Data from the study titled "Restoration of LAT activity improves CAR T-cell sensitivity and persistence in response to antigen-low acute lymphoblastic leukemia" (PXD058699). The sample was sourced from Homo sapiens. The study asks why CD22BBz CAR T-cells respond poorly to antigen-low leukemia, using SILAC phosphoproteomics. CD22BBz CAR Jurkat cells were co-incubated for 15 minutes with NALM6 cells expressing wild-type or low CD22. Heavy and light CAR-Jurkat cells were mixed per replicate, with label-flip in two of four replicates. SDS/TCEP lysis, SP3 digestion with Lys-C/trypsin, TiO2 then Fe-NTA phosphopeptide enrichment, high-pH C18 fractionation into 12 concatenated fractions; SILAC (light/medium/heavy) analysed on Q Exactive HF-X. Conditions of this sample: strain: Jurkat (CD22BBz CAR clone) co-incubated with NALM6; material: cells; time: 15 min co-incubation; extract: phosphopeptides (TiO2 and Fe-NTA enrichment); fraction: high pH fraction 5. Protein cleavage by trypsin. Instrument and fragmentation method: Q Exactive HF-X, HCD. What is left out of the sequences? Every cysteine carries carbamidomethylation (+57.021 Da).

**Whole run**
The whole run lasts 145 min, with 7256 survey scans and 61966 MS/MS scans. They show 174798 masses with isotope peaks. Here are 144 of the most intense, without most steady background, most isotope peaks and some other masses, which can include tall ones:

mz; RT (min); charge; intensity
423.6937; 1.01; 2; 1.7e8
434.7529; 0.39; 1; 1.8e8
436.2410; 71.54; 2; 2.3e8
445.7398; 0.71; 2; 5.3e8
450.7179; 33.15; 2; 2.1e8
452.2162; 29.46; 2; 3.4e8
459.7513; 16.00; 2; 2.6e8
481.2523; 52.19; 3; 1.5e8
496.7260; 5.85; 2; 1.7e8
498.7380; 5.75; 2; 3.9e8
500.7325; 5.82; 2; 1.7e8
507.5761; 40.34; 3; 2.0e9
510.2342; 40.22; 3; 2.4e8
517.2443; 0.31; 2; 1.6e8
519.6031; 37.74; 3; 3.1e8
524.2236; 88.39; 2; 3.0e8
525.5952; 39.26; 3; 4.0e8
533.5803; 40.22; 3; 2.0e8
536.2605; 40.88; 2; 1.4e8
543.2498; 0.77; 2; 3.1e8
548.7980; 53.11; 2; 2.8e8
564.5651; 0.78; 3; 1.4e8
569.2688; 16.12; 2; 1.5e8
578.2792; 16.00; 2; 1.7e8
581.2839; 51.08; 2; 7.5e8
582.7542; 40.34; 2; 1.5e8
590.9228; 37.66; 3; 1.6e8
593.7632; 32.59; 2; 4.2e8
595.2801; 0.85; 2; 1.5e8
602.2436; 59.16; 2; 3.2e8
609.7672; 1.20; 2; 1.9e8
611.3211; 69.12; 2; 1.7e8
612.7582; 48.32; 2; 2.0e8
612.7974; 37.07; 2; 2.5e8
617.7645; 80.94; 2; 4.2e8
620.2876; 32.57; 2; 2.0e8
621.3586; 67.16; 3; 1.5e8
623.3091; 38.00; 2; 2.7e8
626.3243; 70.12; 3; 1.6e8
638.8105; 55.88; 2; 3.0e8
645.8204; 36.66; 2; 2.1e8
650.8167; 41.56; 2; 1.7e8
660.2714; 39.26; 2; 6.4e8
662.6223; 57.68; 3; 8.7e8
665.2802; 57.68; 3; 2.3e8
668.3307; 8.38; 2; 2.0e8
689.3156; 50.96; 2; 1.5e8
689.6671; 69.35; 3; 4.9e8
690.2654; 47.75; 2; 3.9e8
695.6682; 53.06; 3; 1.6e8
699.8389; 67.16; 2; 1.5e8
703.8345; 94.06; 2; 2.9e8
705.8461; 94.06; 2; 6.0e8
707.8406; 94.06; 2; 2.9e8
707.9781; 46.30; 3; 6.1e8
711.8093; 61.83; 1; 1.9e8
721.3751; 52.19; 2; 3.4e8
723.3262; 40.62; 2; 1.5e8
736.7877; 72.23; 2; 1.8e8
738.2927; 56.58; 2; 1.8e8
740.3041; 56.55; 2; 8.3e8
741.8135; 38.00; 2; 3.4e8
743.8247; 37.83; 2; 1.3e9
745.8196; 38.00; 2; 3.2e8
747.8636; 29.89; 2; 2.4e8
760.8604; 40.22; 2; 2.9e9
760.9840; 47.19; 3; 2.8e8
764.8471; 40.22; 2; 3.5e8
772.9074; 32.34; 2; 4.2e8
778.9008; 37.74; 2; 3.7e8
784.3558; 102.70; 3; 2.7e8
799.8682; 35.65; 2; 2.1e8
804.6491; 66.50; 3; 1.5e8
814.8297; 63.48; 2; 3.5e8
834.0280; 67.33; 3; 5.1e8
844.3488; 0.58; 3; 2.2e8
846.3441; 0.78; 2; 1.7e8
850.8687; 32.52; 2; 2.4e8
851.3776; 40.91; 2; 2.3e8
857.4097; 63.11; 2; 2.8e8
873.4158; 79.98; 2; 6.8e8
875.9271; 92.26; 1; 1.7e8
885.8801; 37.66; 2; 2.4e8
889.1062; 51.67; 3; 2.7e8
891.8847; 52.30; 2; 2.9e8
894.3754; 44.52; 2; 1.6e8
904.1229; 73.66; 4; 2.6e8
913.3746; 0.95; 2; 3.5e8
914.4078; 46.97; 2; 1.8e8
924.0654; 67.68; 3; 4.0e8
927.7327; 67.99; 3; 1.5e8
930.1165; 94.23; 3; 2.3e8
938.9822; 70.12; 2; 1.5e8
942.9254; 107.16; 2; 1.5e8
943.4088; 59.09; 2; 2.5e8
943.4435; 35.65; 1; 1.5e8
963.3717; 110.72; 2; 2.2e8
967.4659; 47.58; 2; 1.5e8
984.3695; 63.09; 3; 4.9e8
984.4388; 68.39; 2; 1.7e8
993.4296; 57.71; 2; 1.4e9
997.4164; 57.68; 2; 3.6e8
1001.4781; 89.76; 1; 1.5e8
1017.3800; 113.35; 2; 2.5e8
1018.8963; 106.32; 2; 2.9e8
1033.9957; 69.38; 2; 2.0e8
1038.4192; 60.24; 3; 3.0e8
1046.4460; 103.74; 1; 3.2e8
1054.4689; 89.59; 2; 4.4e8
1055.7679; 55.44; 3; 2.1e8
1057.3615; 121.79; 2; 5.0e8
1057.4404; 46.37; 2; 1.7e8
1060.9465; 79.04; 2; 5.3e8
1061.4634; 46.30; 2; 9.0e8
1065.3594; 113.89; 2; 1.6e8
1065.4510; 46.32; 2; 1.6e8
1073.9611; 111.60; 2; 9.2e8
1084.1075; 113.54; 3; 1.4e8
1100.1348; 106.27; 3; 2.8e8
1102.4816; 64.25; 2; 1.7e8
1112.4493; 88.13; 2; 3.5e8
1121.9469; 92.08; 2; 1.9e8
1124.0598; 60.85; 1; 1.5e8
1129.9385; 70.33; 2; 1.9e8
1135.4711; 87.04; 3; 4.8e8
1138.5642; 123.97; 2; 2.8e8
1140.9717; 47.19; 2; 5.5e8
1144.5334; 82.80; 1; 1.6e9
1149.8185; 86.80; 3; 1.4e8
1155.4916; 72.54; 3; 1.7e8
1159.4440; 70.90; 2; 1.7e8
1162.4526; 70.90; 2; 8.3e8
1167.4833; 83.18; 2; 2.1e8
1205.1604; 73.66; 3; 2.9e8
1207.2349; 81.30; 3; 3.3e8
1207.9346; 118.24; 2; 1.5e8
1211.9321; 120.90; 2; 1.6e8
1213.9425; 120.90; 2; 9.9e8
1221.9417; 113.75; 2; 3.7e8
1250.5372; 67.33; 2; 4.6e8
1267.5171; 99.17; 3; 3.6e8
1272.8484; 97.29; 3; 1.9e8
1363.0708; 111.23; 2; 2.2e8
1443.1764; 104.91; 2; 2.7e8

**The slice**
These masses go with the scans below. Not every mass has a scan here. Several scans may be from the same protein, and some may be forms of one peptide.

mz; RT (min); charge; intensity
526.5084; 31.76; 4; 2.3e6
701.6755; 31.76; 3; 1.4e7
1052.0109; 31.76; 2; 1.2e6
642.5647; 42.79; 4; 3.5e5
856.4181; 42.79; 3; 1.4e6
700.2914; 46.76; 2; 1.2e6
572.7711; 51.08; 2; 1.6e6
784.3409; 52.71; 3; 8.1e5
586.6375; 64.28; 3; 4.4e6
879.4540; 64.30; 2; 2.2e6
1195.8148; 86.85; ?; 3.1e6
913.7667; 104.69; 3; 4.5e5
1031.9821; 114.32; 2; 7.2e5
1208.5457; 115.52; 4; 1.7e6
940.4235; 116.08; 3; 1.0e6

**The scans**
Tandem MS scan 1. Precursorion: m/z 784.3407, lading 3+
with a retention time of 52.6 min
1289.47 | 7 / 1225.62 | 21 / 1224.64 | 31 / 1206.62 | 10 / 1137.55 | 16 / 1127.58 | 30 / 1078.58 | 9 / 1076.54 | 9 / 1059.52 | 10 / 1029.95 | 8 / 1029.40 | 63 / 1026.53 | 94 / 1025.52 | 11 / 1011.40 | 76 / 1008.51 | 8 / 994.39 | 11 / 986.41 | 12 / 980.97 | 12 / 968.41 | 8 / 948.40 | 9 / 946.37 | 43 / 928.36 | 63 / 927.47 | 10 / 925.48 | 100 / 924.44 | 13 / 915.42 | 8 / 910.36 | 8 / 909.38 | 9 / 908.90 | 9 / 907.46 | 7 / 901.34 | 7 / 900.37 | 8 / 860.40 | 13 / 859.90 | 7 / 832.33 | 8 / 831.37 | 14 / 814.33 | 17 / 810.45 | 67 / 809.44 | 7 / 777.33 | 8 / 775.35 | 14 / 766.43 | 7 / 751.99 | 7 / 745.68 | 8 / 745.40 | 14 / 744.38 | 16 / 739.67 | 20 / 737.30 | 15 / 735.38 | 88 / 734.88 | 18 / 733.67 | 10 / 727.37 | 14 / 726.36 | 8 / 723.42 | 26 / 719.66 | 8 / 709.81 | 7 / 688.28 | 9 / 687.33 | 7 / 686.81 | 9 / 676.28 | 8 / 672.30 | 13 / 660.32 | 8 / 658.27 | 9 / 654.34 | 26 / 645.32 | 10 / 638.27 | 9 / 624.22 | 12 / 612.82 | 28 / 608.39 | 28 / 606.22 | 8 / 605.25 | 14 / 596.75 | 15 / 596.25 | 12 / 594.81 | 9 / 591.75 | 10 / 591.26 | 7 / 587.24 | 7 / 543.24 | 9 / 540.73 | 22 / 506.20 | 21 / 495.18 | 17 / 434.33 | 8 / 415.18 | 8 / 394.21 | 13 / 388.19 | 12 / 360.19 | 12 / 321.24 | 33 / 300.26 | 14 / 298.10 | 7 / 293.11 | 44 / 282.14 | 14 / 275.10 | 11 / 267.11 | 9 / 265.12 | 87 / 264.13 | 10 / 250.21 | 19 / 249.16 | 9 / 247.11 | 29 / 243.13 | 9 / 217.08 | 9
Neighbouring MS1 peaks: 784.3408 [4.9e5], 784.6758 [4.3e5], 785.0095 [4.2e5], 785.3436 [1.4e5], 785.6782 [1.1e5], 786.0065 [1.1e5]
Peptide matches:
1. EYIEHCNT[+79.9663]PTTDSDSSIAVK[+4.0251] (near certain)
Protein: Protein kintoun (DNAAF2, Q9NVR5)
Peak labels:
m/z 250.21: y2
m/z 321.24: y3
m/z 434.33: y4
m/z 608.39: y6
m/z 723.42: y7
m/z 810.45: y8
m/z 925.48: y9
m/z 1026.53: y10
m/z 1127.58: y11
m/z 1224.64: y12
m/z 612.82: y12^2
m/z 908.90: y16^2
m/z 1029.95: y18^2
m/z 293.11: b2
m/z 672.30: b5
m/z 832.33: b6
m/z 946.37: b7
m/z 907.46: y9-H2O
m/z 1008.51: y10-H2O
m/z 1206.62: y12-H2O
m/z 654.34: y13-H3PO4^2
m/z 859.90: y16-H3PO4^2
m/z 900.37: y16-NH3^2
m/z 980.97: y18-H3PO4^2
m/z 275.10: b2-H2O
m/z 388.19: b3-H2O
m/z 814.33: b6-H2O
m/z 928.36: b7-H2O
m/z 1029.40: b8-H3PO4
m/z 910.36: b16-H3PO4^2
m/z 265.12: a2
m/z 217.08: internal-TD
m/z 243.13: internal-IE
m/z 267.11: internal-EH
m/z 298.10: internal-HC
m/z 415.18: internal-PTTD
m/z 860.40: y16-H3PO4^2 13C

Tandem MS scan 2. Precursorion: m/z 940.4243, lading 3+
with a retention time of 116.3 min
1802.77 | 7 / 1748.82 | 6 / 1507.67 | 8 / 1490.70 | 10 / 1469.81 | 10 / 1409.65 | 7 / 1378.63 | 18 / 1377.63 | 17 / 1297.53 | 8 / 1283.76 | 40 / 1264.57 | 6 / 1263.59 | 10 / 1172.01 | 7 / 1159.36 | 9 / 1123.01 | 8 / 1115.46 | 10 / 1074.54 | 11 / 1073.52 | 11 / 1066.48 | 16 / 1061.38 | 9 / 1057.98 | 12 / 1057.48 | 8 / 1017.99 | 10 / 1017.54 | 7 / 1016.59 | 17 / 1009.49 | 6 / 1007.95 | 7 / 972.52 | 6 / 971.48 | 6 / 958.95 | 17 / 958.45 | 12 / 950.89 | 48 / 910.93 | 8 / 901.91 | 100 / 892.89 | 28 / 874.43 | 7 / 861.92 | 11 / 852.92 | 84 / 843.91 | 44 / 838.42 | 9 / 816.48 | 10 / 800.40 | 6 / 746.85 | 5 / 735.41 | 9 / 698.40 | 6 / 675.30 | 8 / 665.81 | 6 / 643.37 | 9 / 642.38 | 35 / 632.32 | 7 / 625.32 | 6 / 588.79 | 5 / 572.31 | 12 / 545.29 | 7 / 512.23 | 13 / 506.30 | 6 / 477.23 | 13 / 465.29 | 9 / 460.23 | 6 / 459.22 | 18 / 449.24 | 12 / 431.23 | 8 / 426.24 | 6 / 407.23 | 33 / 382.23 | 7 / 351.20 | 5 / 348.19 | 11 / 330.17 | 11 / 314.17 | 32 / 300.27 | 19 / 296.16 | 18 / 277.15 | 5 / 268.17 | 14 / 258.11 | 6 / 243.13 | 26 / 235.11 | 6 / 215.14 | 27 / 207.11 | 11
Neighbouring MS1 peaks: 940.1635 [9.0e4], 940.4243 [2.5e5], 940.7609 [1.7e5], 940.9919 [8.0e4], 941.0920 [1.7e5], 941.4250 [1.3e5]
Peptide matches:
1. ELAYLSELPPTPLHVS[+79.9663]EDSSS[+79.9663]PER[+6.0201] (long shot)
2. ELAYLSELPPTPLHVSEDS[+79.9663]SS[+79.9663]PER[+6.0201] (long shot)
3. ELAYLSELPPTPLHVSEDSS[+79.9663]S[+79.9663]PER[+6.0201] (long shot)
4. ELAYLSELPPTPLHVS[+79.9663]EDS[+79.9663]SSPER[+6.0201] (long shot)
The peaks do not settle the modification site.
Protein: NAD-dependent protein deacetylase sirtuin-1 (SIRT1, Q96EB6), if the peptide is right
Peak labels, taking the likeliest candidate:
m/z 407.23: y3
m/z 1159.36: y9
m/z 950.89: y16^2
m/z 1115.46: y19^2
m/z 1172.01: y20^2
m/z 243.13: b2
m/z 314.17: b3
m/z 477.23: b4
m/z 1061.38: y9-H3PO4
m/z 1297.53: y11-H3PO4
m/z 1507.67: y13-H3PO4
m/z 1802.77: y16-H3PO4
m/z 901.91: y16-H3PO4^2
m/z 958.45: y17-H3PO4^2
m/z 1066.48: y19-H3PO4^2
m/z 1123.01: y20-H3PO4^2
m/z 296.16: b3-H2O
m/z 459.22: b4-H2O
m/z 572.31: b5-H2O
m/z 1074.54: b20-H3PO4^2
m/z 215.14: a2
m/z 449.24: a4
m/z 330.17: internal-LSE
m/z 348.19: internal-LAY
m/z 506.30: internal-PPTPL
m/z 958.95: y17-H3PO4^2 13C

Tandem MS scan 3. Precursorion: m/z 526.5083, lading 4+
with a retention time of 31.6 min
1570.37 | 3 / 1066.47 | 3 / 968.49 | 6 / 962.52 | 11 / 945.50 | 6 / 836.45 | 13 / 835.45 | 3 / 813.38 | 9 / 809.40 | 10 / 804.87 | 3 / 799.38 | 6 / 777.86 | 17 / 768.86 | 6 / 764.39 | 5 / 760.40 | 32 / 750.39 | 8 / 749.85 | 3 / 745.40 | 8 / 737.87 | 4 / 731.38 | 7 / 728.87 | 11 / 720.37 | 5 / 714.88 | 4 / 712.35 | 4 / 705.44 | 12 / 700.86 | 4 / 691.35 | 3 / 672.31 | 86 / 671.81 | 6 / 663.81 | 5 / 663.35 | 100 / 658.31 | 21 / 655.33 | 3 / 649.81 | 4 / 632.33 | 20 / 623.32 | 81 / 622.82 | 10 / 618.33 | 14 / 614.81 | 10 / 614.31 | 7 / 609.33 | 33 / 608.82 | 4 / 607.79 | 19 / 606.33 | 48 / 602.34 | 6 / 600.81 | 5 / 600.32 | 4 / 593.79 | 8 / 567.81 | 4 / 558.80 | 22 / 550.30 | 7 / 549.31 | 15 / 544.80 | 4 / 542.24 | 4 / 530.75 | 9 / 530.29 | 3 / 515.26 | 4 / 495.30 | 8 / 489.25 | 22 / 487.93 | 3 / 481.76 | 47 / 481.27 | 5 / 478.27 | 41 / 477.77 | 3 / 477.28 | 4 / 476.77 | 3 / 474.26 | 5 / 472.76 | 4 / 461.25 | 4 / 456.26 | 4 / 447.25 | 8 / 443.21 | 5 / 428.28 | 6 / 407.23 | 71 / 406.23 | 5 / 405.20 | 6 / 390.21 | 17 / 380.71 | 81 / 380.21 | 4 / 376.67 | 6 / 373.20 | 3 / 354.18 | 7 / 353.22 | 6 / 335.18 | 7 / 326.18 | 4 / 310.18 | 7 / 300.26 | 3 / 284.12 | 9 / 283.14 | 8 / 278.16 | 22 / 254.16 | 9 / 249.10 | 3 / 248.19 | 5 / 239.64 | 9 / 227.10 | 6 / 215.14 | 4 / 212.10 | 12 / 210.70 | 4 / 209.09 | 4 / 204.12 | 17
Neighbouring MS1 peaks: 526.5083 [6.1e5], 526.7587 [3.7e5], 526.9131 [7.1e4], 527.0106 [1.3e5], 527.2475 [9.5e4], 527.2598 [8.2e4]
Peptide matches:
1. R[+6.0201]DGPGLER[+6.0201]S[+79.9663]PGEPGGAAPER[+6.0201] (near certain)
Protein: NAD-dependent protein deacetylase sirtuin-1 (SIRT1, Q96EB6)
Peak labels:
m/z 310.18: y2
m/z 407.23: y3
m/z 204.12: y3^2
m/z 478.27: y4
m/z 239.64: y4^2
m/z 549.31: y5
m/z 606.33: y6
m/z 663.35: y7
m/z 760.40: y8
m/z 380.71: y8^2
m/z 278.16: b2
m/z 335.18: b3
m/z 489.25: b5
m/z 602.34: b6
m/z 731.38: b7
m/z 447.25: b8^2
m/z 530.75: b9^2
m/z 607.79: b11^2
m/z 672.31: b12^2
m/z 777.86: b15^2
m/z 813.38: b16^2
m/z 390.21: y3-NH3
m/z 799.38: y15-NH3^2
m/z 962.52: b9-H3PO4
m/z 481.76: b9-H3PO4^2
m/z 530.29: b10-H3PO4^2
m/z 558.80: b11-H3PO4^2
m/z 623.32: b12-H3PO4^2
m/z 728.87: b15-H3PO4^2
m/z 768.86: b15-H2O^2
m/z 764.39: b16-H3PO4^2
m/z 804.87: b16-NH3^2
m/z 209.09: internal-EP-H2O
m/z 212.10: internal-GPG
m/z 227.10: internal-EP
m/z 283.14: internal-PGGA
m/z 284.12: internal-PGE
m/z 354.18: internal-PGGAA

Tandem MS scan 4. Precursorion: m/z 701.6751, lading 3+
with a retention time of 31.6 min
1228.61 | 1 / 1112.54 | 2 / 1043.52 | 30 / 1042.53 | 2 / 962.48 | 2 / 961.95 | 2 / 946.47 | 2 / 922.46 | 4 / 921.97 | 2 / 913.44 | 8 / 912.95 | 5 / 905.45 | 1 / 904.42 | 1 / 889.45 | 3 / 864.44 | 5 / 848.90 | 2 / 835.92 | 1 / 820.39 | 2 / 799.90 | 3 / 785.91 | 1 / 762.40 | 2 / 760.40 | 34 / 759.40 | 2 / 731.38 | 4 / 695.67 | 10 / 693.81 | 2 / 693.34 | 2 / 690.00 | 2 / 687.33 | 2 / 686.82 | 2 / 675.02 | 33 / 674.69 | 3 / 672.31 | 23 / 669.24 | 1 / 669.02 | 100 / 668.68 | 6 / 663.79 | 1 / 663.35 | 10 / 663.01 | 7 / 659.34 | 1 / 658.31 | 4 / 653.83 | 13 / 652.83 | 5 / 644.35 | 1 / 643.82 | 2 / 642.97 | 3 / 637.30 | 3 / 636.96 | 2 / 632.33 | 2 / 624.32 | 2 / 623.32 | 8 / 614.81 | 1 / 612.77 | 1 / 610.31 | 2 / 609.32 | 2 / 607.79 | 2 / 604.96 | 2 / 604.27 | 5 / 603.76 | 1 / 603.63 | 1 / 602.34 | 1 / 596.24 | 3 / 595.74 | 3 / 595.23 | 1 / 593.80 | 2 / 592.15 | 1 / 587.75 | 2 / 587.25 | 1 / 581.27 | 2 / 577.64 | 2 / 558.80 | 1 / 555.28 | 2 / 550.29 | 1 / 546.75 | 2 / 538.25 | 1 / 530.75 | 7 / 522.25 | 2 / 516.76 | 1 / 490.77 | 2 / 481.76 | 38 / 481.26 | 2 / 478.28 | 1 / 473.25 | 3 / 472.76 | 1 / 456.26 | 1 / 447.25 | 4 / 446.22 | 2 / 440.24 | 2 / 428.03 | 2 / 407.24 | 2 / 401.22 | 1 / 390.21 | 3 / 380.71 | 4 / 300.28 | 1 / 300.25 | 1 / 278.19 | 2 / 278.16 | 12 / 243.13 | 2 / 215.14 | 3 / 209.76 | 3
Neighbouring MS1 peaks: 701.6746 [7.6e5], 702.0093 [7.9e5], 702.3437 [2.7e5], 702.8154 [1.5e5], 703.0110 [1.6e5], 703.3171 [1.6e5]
The same neutral mass as scan 3, at another charge and at about the same time. Shared peaks include that scan's b9^2, b11^2, b12^2, y3, y4, y7, y8 and y8^2.
Peptide matches:
1. R[+6.0201]DGPGLER[+6.0201]S[+79.9663]PGEPGGAAPER[+6.0201] (near certain)
Protein: NAD-dependent protein deacetylase sirtuin-1 (SIRT1, Q96EB6)
Peak labels:
m/z 407.24: y3
m/z 478.28: y4
m/z 663.35: y7
m/z 760.40: y8
m/z 380.71: y8^2
m/z 889.45: y9
m/z 946.47: y10
m/z 1043.52: y11
m/z 686.82: y13^2
m/z 913.44: y18^2
m/z 278.16: b2
m/z 602.34: b6
m/z 731.38: b7
m/z 447.25: b8^2
m/z 530.75: b9^2
m/z 607.79: b11^2
m/z 672.31: b12^2
m/z 848.90: b17^2
m/z 961.95: b19^2
m/z 390.21: y3-NH3
m/z 1112.54: y12-H3PO4
m/z 864.44: y18-H3PO4^2
m/z 904.42: y18-H2O^2
m/z 921.97: y19-H3PO4^2
m/z 481.76: b9-H3PO4^2
m/z 558.80: b11-H3PO4^2
m/z 623.32: b12-H3PO4^2
m/z 663.79: b12-NH3^2
m/z 799.90: b17-H3PO4^2
m/z 912.95: b19-H3PO4^2
m/z 669.02: precursor-H3PO4^3
m/z 695.67: precursor-H2O^3
m/z 215.14: internal-LE-CO
m/z 243.13: internal-LE
m/z 922.46: y19-H3PO4^2 13C

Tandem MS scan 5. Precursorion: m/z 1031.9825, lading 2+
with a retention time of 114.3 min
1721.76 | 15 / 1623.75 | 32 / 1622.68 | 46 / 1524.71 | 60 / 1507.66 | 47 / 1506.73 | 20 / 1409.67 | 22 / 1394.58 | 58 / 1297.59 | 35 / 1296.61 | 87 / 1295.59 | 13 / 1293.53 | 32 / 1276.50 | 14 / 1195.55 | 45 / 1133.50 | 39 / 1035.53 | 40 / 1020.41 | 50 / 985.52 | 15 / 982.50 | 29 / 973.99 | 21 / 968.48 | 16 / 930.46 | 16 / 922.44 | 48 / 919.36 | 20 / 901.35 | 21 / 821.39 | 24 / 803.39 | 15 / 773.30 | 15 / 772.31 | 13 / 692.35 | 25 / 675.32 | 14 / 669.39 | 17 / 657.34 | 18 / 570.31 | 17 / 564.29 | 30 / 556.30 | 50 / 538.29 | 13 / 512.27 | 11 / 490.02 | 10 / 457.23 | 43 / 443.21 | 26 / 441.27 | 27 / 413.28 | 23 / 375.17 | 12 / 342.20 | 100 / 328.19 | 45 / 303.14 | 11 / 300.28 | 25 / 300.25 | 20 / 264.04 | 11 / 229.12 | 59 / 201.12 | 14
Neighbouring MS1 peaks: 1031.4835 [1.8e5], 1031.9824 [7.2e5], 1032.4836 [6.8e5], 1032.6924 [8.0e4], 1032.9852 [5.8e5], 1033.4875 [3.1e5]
Peptide matches:
1. LDIVDLTCLTEQNS[+79.9663]TEK[+4.0251] (toss-up)
2. LDIVDLTCLTEQNST[+79.9663]EK[+4.0251] (toss-up)
The peaks do not settle the modification site.
Protein: Signal-transducing adaptor protein 1 (STAP1, Q9ULZ2)
Peak labels, taking the likeliest candidate:
m/z 919.36: y7
m/z 1020.41: y8
m/z 1133.50: y9
m/z 1293.53: y10
m/z 1394.58: y11
m/z 1507.66: y12
m/z 1622.68: y13
m/z 1721.76: y14
m/z 229.12: b2
m/z 342.20: b3
m/z 441.27: b4
m/z 556.30: b5
m/z 669.39: b6
m/z 930.46: b8
m/z 564.29: y5-H3PO4
m/z 692.35: y6-H3PO4
m/z 772.31: y6-H2O
m/z 773.30: y6-NH3
m/z 821.39: y7-H3PO4
m/z 901.35: y7-H2O
m/z 922.44: y8-H3PO4
m/z 1035.53: y9-H3PO4
m/z 1195.55: y10-H3PO4
m/z 1276.50: y10-NH3
m/z 1296.61: y11-H3PO4
m/z 1409.67: y12-H3PO4
m/z 1524.71: y13-H3PO4
m/z 538.29: b5-H2O
m/z 201.12: a2
m/z 413.28: a4
m/z 328.19: internal-DIV
m/z 375.17: internal-LTC
m/z 443.21: internal-DIVD

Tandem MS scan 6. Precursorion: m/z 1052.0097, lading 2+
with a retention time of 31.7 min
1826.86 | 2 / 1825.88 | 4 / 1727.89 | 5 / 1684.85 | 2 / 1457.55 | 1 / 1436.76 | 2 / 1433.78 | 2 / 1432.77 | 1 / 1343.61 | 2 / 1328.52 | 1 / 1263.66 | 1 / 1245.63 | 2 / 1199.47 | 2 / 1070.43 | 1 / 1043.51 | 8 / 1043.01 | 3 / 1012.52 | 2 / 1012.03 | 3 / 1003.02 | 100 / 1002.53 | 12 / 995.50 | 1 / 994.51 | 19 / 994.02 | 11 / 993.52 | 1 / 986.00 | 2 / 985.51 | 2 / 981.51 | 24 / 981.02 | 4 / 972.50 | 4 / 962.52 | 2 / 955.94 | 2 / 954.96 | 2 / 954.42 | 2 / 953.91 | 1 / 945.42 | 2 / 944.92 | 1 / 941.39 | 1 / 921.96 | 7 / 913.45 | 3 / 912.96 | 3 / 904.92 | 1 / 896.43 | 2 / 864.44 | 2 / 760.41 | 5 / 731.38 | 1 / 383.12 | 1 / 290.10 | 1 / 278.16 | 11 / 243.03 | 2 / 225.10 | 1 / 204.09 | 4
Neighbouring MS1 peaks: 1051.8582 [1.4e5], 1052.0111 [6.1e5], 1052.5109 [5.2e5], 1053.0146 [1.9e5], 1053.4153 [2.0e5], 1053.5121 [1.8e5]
Same neutral mass as scan 3, at another charge and at about the same time. Recurring here: that scan's b2, b7 and y8.
Peptide matches:
1. R[+6.0201]DGPGLER[+6.0201]S[+79.9663]PGEPGGAAPER[+6.0201] (very likely)
Protein: NAD-dependent protein deacetylase sirtuin-1 (SIRT1, Q96EB6)
Peak labels:
m/z 760.41: y8
m/z 1043.51: y11
m/z 1825.88: y18
m/z 913.45: y18^2
m/z 278.16: b2
m/z 731.38: b7
m/z 1343.61: b12
m/z 1727.89: y18-H3PO4
m/z 864.44: y18-H3PO4^2
m/z 904.92: y18-NH3^2
m/z 921.96: y19-H3PO4^2
m/z 962.52: b9-H3PO4
m/z 1245.63: b12-H3PO4
m/z 912.96: b19-H3PO4^2
m/z 1003.02: precursor-H3PO4^2
m/z 1043.01: precursor-H2O^2

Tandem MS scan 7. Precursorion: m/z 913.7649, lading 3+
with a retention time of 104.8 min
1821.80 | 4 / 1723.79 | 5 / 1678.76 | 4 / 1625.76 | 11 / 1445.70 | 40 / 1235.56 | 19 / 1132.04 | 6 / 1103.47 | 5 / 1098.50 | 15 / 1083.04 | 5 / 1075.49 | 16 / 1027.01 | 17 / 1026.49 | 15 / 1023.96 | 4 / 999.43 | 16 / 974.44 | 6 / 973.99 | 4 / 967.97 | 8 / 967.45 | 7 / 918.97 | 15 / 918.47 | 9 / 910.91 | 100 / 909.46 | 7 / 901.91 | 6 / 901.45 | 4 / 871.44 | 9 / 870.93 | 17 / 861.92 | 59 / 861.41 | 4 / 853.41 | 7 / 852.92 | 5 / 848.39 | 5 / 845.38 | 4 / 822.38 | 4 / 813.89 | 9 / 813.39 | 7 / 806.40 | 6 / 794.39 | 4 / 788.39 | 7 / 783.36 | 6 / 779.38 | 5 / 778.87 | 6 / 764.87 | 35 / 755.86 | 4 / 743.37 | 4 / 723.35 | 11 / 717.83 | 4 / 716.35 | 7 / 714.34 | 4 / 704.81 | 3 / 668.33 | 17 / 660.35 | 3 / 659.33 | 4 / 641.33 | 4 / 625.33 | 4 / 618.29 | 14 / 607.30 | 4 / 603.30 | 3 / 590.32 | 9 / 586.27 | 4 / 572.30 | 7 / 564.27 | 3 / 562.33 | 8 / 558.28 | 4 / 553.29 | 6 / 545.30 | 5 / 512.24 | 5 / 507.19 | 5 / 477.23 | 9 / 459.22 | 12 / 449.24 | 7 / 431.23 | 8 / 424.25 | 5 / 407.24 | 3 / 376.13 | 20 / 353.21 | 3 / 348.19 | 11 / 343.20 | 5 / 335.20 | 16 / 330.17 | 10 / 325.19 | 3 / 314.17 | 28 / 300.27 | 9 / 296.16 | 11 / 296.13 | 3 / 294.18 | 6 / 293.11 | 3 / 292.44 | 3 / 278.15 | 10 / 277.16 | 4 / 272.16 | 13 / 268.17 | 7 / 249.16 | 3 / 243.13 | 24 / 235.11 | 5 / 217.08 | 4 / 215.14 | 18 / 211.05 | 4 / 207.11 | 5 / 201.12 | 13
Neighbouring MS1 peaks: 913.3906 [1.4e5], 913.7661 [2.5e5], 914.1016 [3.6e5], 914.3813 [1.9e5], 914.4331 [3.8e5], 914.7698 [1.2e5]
Peptide matches:
1. ELAYLSELPPT[+79.9663]PLHVSEDSSSPER[+6.0201] (near certain)
Protein: NAD-dependent protein deacetylase sirtuin-1 (SIRT1, Q96EB6)
Peak labels:
m/z 407.24: y3
m/z 668.33: y6
m/z 783.36: y7
m/z 999.43: y9
m/z 1098.50: y10
m/z 1235.56: y11
m/z 618.29: y11^2
m/z 1445.70: y13
m/z 723.35: y13^2
m/z 1723.79: y15
m/z 910.91: y16^2
m/z 967.45: y17^2
m/z 1075.49: y19^2
m/z 1132.04: y20^2
m/z 243.13: b2
m/z 314.17: b3
m/z 477.23: b4
m/z 590.32: b5
m/z 806.40: b7
m/z 870.93: b15^2
m/z 564.27: y5-NH3
m/z 714.34: y13-H2O^2
m/z 764.87: y14-H3PO4^2
m/z 1625.76: y15-H3PO4
m/z 813.39: y15-H3PO4^2
m/z 901.91: y16-H2O^2
m/z 918.47: y17-H3PO4^2
m/z 1026.49: y19-H3PO4^2
m/z 1083.04: y20-H3PO4^2
m/z 296.16: b3-H2O
m/z 459.22: b4-H2O
m/z 572.30: b5-H2O
m/z 659.33: b6-H2O
m/z 788.39: b7-H2O
m/z 901.45: b8-H2O
m/z 861.92: b15-H2O^2
m/z 215.14: a2
m/z 449.24: a4
m/z 201.12: internal-LS
m/z 207.11: internal-AY-CO
m/z 217.08: internal-SE
m/z 235.11: internal-AY
m/z 249.16: internal-YL-CO
m/z 277.16: internal-YL
m/z 330.17: internal-LSE
m/z 348.19: internal-LAY
m/z 376.13: internal-PPT[+79.9663]
m/z 813.89: y15-H3PO4^2 13C
m/z 918.97: y17-H3PO4^2 13C

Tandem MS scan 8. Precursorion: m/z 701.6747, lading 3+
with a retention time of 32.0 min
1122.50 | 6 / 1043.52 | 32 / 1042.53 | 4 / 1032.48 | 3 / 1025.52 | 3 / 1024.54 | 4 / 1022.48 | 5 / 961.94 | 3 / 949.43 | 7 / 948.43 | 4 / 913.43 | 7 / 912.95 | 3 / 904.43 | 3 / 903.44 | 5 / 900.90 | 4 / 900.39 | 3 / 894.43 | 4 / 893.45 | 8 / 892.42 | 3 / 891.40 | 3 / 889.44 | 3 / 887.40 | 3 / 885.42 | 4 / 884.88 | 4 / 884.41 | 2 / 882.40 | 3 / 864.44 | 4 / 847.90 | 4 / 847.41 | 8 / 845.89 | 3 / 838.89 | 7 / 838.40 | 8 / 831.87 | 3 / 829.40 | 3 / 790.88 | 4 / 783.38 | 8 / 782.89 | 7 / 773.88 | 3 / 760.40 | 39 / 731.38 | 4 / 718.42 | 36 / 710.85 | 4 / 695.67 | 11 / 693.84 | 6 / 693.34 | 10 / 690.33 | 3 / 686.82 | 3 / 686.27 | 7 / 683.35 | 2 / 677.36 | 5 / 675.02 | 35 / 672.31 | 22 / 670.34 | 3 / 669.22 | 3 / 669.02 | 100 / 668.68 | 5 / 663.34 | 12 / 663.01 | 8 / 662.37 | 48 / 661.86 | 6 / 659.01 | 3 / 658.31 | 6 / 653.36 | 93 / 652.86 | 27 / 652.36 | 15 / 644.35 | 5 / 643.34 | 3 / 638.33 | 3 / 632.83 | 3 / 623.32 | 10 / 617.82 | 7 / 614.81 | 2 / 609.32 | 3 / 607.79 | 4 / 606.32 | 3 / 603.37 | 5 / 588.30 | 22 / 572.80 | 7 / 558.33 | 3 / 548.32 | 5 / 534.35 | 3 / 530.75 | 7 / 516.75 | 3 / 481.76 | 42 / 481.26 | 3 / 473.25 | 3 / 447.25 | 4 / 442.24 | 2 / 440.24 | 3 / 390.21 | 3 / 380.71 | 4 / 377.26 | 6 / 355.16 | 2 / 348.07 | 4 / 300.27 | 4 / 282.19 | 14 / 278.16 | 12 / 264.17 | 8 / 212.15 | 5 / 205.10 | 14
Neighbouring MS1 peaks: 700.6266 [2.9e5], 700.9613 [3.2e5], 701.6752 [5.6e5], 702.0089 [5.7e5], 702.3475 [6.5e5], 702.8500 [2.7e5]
The same precursor as scan 4 and at about the same time. The peaks in common include that scan's b19^2, y7, y8, y8^2, y9, y11, y13^2 and y18^2.
Peptide matches:
1. R[+6.0201]DGPGLER[+6.0201]S[+79.9663]PGEPGGAAPER[+6.0201] (very likely)
Protein: NAD-dependent protein deacetylase sirtuin-1 (SIRT1, Q96EB6)
Peak labels:
m/z 606.32: y6
m/z 663.34: y7
m/z 760.40: y8
m/z 380.71: y8^2
m/z 889.44: y9
m/z 1043.52: y11
m/z 686.82: y13^2
m/z 913.43: y18^2
m/z 278.16: b2
m/z 731.38: b7
m/z 447.25: b8^2
m/z 530.75: b9^2
m/z 607.79: b11^2
m/z 672.31: b12^2
m/z 961.94: b19^2
m/z 390.21: y3-NH3
m/z 1025.52: y11-H2O
m/z 864.44: y18-H3PO4^2
m/z 904.43: y18-H2O^2
m/z 481.76: b9-H3PO4^2
m/z 623.32: b12-H3PO4^2
m/z 912.95: b19-H3PO4^2
m/z 669.02: precursor-H3PO4^3
m/z 695.67: precursor-H2O^3

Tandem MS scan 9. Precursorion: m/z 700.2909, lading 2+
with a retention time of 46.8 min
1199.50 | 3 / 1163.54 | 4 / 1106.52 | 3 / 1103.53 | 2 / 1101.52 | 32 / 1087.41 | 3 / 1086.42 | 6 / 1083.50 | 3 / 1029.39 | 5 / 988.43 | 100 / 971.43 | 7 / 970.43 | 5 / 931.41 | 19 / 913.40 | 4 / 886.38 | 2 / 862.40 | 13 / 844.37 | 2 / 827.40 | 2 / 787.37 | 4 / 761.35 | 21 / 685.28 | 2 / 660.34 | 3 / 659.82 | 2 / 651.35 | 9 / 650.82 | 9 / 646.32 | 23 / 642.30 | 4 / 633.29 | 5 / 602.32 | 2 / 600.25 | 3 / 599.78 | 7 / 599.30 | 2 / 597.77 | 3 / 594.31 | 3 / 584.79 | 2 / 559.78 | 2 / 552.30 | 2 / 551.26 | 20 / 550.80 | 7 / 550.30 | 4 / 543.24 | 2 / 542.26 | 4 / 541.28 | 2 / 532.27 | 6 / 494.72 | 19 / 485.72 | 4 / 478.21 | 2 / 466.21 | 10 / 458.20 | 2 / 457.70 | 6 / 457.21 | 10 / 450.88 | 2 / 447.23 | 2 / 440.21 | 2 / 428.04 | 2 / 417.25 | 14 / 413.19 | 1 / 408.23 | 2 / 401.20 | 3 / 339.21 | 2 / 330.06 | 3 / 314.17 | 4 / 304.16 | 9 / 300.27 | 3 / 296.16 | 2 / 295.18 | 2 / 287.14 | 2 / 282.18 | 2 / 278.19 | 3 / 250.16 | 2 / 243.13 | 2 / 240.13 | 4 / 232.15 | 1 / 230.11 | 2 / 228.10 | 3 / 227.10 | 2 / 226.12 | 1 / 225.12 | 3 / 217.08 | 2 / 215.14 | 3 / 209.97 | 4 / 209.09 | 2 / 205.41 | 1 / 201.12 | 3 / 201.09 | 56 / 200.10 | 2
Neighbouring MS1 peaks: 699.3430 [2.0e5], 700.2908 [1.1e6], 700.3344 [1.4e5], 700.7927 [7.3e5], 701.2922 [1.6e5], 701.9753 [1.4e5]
Peptide matches:
1. AELGS[+79.9663]TDNDLER (near certain)
Protein: Protein tyrosine phosphatase receptor type C-associated protein (PTPRCAP, Q14761)
Peak labels:
m/z 304.16: y2
m/z 417.25: y3
m/z 532.27: y4
m/z 646.32: y5
m/z 761.35: y6
m/z 862.40: y7
m/z 1029.39: y8
m/z 1086.42: y9
m/z 1199.50: y10
m/z 600.25: y10^2
m/z 201.09: b2
m/z 314.17: b3
m/z 287.14: y2-NH3
m/z 844.37: y7-H2O
m/z 931.41: y8-H3PO4
m/z 466.21: y8-H3PO4^2
m/z 988.43: y9-H3PO4
m/z 494.72: y9-H3PO4^2
m/z 1101.52: y10-H3PO4
m/z 551.26: y10-H3PO4^2
m/z 296.16: b3-H2O
m/z 440.21: b5-H3PO4
m/z 215.14: internal-EL-CO
m/z 217.08: internal-TD
m/z 225.12: internal-EL-H2O
m/z 243.13: internal-EL

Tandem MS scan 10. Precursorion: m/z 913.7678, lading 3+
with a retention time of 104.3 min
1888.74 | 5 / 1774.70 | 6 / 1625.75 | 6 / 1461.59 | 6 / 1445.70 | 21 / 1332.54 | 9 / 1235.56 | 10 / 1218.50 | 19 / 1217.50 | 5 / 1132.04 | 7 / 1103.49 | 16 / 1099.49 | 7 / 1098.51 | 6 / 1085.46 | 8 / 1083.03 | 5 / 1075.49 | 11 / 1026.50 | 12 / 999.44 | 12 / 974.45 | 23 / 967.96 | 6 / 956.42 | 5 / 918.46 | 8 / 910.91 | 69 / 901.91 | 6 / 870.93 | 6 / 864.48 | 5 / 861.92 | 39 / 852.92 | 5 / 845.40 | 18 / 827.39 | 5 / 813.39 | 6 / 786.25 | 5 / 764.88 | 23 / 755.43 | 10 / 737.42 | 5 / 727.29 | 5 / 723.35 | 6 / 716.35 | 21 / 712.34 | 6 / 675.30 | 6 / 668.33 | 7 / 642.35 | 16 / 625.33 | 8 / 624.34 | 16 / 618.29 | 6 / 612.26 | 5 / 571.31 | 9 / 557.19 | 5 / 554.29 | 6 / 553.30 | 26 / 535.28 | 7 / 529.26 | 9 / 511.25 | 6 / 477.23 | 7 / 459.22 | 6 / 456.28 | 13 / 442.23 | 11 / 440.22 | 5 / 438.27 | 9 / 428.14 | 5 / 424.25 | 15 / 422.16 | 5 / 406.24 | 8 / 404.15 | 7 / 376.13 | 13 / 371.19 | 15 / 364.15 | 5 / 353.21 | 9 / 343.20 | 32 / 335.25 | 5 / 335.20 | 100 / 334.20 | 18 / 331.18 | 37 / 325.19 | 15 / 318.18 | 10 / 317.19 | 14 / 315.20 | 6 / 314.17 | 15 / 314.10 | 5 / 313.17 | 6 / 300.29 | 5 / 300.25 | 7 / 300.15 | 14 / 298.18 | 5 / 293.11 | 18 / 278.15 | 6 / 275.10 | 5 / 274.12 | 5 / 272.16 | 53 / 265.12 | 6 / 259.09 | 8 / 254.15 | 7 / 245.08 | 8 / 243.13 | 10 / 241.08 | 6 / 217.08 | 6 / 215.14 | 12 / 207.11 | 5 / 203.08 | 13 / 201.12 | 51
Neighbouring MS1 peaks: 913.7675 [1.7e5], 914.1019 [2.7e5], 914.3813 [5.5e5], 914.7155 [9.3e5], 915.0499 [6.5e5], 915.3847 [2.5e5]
Same precursor as scan 7. The peaks in common include scan 7's y10, y11, y11^2, y13, y13^2, y16^2, y19^2 and y20^2.
Peptide matches:
1. ELAYLSELPPT[+79.9663]PLHVSEDSSSPER[+6.0201] (near certain)
Protein: NAD-dependent protein deacetylase sirtuin-1 (SIRT1, Q96EB6)
Peak labels:
m/z 668.33: y6
m/z 999.44: y9
m/z 1098.51: y10
m/z 1235.56: y11
m/z 618.29: y11^2
m/z 1445.70: y13
m/z 723.35: y13^2
m/z 910.91: y16^2
m/z 1075.49: y19^2
m/z 1132.04: y20^2
m/z 243.13: b2
m/z 314.17: b3
m/z 477.23: b4
m/z 870.93: b15^2
m/z 764.88: y14-H3PO4^2
m/z 813.39: y15-H3PO4^2
m/z 901.91: y16-H2O^2
m/z 918.46: y17-H3PO4^2
m/z 1026.50: y19-H3PO4^2
m/z 1083.03: y20-H3PO4^2
m/z 459.22: b4-H2O
m/z 861.92: b15-H2O^2
m/z 215.14: a2
m/z 376.13: internal-PPT[+79.9663]

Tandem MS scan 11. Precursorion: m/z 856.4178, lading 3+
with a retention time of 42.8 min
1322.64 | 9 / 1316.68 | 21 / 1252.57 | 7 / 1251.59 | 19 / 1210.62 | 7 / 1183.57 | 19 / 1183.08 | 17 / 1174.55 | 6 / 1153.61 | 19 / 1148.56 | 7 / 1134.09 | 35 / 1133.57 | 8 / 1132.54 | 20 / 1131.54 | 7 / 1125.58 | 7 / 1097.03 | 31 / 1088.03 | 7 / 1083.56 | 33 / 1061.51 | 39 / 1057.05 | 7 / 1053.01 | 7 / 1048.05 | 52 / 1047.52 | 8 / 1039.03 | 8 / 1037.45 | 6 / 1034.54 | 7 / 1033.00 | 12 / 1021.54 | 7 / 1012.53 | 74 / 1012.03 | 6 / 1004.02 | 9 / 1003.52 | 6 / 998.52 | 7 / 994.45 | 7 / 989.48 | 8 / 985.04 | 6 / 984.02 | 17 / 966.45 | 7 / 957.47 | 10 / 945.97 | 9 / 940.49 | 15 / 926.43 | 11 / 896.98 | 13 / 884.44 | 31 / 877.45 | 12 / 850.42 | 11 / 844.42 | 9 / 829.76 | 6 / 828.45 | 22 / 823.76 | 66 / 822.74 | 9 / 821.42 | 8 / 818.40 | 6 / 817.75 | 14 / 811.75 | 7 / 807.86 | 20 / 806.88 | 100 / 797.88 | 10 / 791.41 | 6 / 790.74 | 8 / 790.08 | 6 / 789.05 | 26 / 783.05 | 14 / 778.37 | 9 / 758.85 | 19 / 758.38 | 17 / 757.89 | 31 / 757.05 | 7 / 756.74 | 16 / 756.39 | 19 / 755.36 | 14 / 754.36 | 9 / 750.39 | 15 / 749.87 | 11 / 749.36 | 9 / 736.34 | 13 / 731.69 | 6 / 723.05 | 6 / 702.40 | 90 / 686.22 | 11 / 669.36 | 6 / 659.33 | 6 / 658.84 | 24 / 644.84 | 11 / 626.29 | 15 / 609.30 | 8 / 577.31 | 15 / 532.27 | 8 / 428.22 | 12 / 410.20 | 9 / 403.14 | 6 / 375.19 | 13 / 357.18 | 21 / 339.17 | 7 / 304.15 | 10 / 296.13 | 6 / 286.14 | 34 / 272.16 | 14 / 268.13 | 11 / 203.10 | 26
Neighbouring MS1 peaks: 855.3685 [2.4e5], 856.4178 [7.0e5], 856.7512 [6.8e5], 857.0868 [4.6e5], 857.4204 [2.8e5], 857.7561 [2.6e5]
Peptide matches:
1. TTTAAGSSHSR[+6.0201]PGVPVEGS[+79.9663]PGR[+6.0201]NPGV (near certain)
Protein: Metal transporter CNNM3 (CNNM3, Q8NE01)
Peak labels:
m/z 272.16: y3
m/z 702.40: y7
m/z 926.43: y9
m/z 1251.59: y12
m/z 626.29: y12^2
m/z 877.45: y17^2
m/z 945.97: y18^2
m/z 989.48: y19^2
m/z 1033.00: y20^2
m/z 1061.51: y21^2
m/z 1097.03: y22^2
m/z 1132.54: y23^2
m/z 1183.08: y24^2
m/z 789.05: y24^3
m/z 822.74: y25^3
m/z 203.10: b2
m/z 304.15: b3
m/z 375.19: b4
m/z 532.27: b11^2
m/z 609.30: b13^2
m/z 658.84: b14^2
m/z 821.42: b17^2
m/z 1148.56: b23^2
m/z 828.45: y9-H3PO4
m/z 1037.45: y10-H2O
m/z 1153.61: y12-H3PO4
m/z 577.31: y12-H3PO4^2
m/z 896.98: y18-H3PO4^2
m/z 940.49: y19-H3PO4^2
m/z 984.02: y20-H3PO4^2
m/z 1012.53: y21-H3PO4^2
m/z 1053.01: y21-NH3^2
m/z 1048.05: y22-H3PO4^2
m/z 1088.03: y22-H2O^2
m/z 1083.56: y23-H3PO4^2
m/z 1134.09: y24-H3PO4^2
m/z 1174.55: y24-NH3^2
m/z 286.14: b3-H2O
m/z 357.18: b4-H2O
m/z 428.22: b5-H2O
m/z 884.44: b19-H3PO4^2
m/z 823.76: precursor-H3PO4^3
m/z 850.42: precursor-H2O^3

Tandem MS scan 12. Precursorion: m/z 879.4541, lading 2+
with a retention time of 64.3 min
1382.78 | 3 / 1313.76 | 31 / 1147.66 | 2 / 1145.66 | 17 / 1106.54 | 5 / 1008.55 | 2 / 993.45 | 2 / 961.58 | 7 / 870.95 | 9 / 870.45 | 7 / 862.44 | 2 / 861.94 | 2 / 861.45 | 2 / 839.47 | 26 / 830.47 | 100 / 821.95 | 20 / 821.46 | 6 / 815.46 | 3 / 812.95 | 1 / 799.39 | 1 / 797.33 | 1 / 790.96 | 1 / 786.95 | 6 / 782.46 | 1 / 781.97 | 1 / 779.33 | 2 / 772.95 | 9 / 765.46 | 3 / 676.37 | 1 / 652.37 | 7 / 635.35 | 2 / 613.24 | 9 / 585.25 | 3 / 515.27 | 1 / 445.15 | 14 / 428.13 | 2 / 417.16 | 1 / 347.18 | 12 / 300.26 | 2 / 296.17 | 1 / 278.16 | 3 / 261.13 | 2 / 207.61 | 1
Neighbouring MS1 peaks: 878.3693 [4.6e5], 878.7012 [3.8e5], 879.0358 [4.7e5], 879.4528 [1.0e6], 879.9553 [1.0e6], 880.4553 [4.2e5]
Peptide matches:
1. DR[+6.0201]S[+79.9663]PAPSPVLPSSSLR[+6.0201] (very likely)
Protein: Cullin-9 (CUL9, Q8IWT3)
Peak labels:
m/z 652.37: y6
m/z 765.46: y7
m/z 961.58: y9
m/z 1145.66: y11
m/z 1313.76: y13
m/z 821.95: y15^2
m/z 278.16: b2
m/z 445.15: b3
m/z 613.24: b5
m/z 797.33: b7
m/z 993.45: b9
m/z 1106.54: b10
m/z 635.35: y6-NH3
m/z 1382.78: y14-H3PO4
m/z 772.95: y15-H3PO4^2
m/z 812.95: y15-H2O^2
m/z 261.13: b2-NH3
m/z 347.18: b3-H3PO4
m/z 428.13: b3-NH3
m/z 515.27: b5-H3PO4
m/z 779.33: b7-H2O
m/z 1008.55: b10-H3PO4
m/z 417.16: a3
m/z 585.25: a5
m/z 830.47: precursor-H3PO4^2
m/z 870.45: precursor-H2O^2
m/z 870.95: precursor-NH3^2

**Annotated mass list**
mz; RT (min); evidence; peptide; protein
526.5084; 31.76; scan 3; R[+6.0201]DGPGLER[+6.0201]S[+79.9663]PGEPGGAAPER[+6.0201]; SIRT1
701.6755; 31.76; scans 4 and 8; R[+6.0201]DGPGLER[+6.0201]S[+79.9663]PGEPGGAAPER[+6.0201]; SIRT1
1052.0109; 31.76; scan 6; R[+6.0201]DGPGLER[+6.0201]S[+79.9663]PGEPGGAAPER[+6.0201]; SIRT1
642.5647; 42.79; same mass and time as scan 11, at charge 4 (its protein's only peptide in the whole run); TTTAAGSSHSR[+6.0201]PGVPVEGS[+79.9663]PGR[+6.0201]NPGV; CNNM3 (rests on one peptide)
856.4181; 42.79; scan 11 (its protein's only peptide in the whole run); TTTAAGSSHSR[+6.0201]PGVPVEGS[+79.9663]PGR[+6.0201]NPGV; CNNM3 (rests on one peptide)
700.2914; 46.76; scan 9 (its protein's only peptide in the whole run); AELGS[+79.9663]TDNDLER; PTPRCAP (rests on one peptide)
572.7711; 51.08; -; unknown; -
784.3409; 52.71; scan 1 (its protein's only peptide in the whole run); EYIEHCNT[+79.9663]PTTDSDSSIAVK[+4.0251]; DNAAF2 (rests on one peptide)
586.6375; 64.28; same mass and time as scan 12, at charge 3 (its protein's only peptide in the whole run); DR[+6.0201]S[+79.9663]PAPSPVLPSSSLR[+6.0201]; CUL9 (rests on one peptide)
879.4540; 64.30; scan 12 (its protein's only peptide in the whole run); DR[+6.0201]S[+79.9663]PAPSPVLPSSSLR[+6.0201]; CUL9 (rests on one peptide)
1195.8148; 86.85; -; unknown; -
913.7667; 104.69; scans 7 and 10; ELAYLSELPPT[+79.9663]PLHVSEDSSSPER[+6.0201]; SIRT1
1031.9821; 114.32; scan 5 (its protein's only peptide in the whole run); LDIVDLTCLTEQNS[+79.9663]TEK[+4.0251] (site uncertain); STAP1 (rests on one peptide)
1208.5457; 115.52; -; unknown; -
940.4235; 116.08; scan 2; ELAYLSELPPTPLHVS[+79.9663]EDSSS[+79.9663]PER[+6.0201] (only a guess); SIRT1, if the peptide is right

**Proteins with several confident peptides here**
- Scans 3, 4, 6, 7, 8 and 10: 2 peptides of NAD-dependent protein deacetylase sirtuin-1 (SIRT1, Q96EB6). These scans cover residues 39-58 and 520-543 of its 747 residues. Scan 2 may belong here too.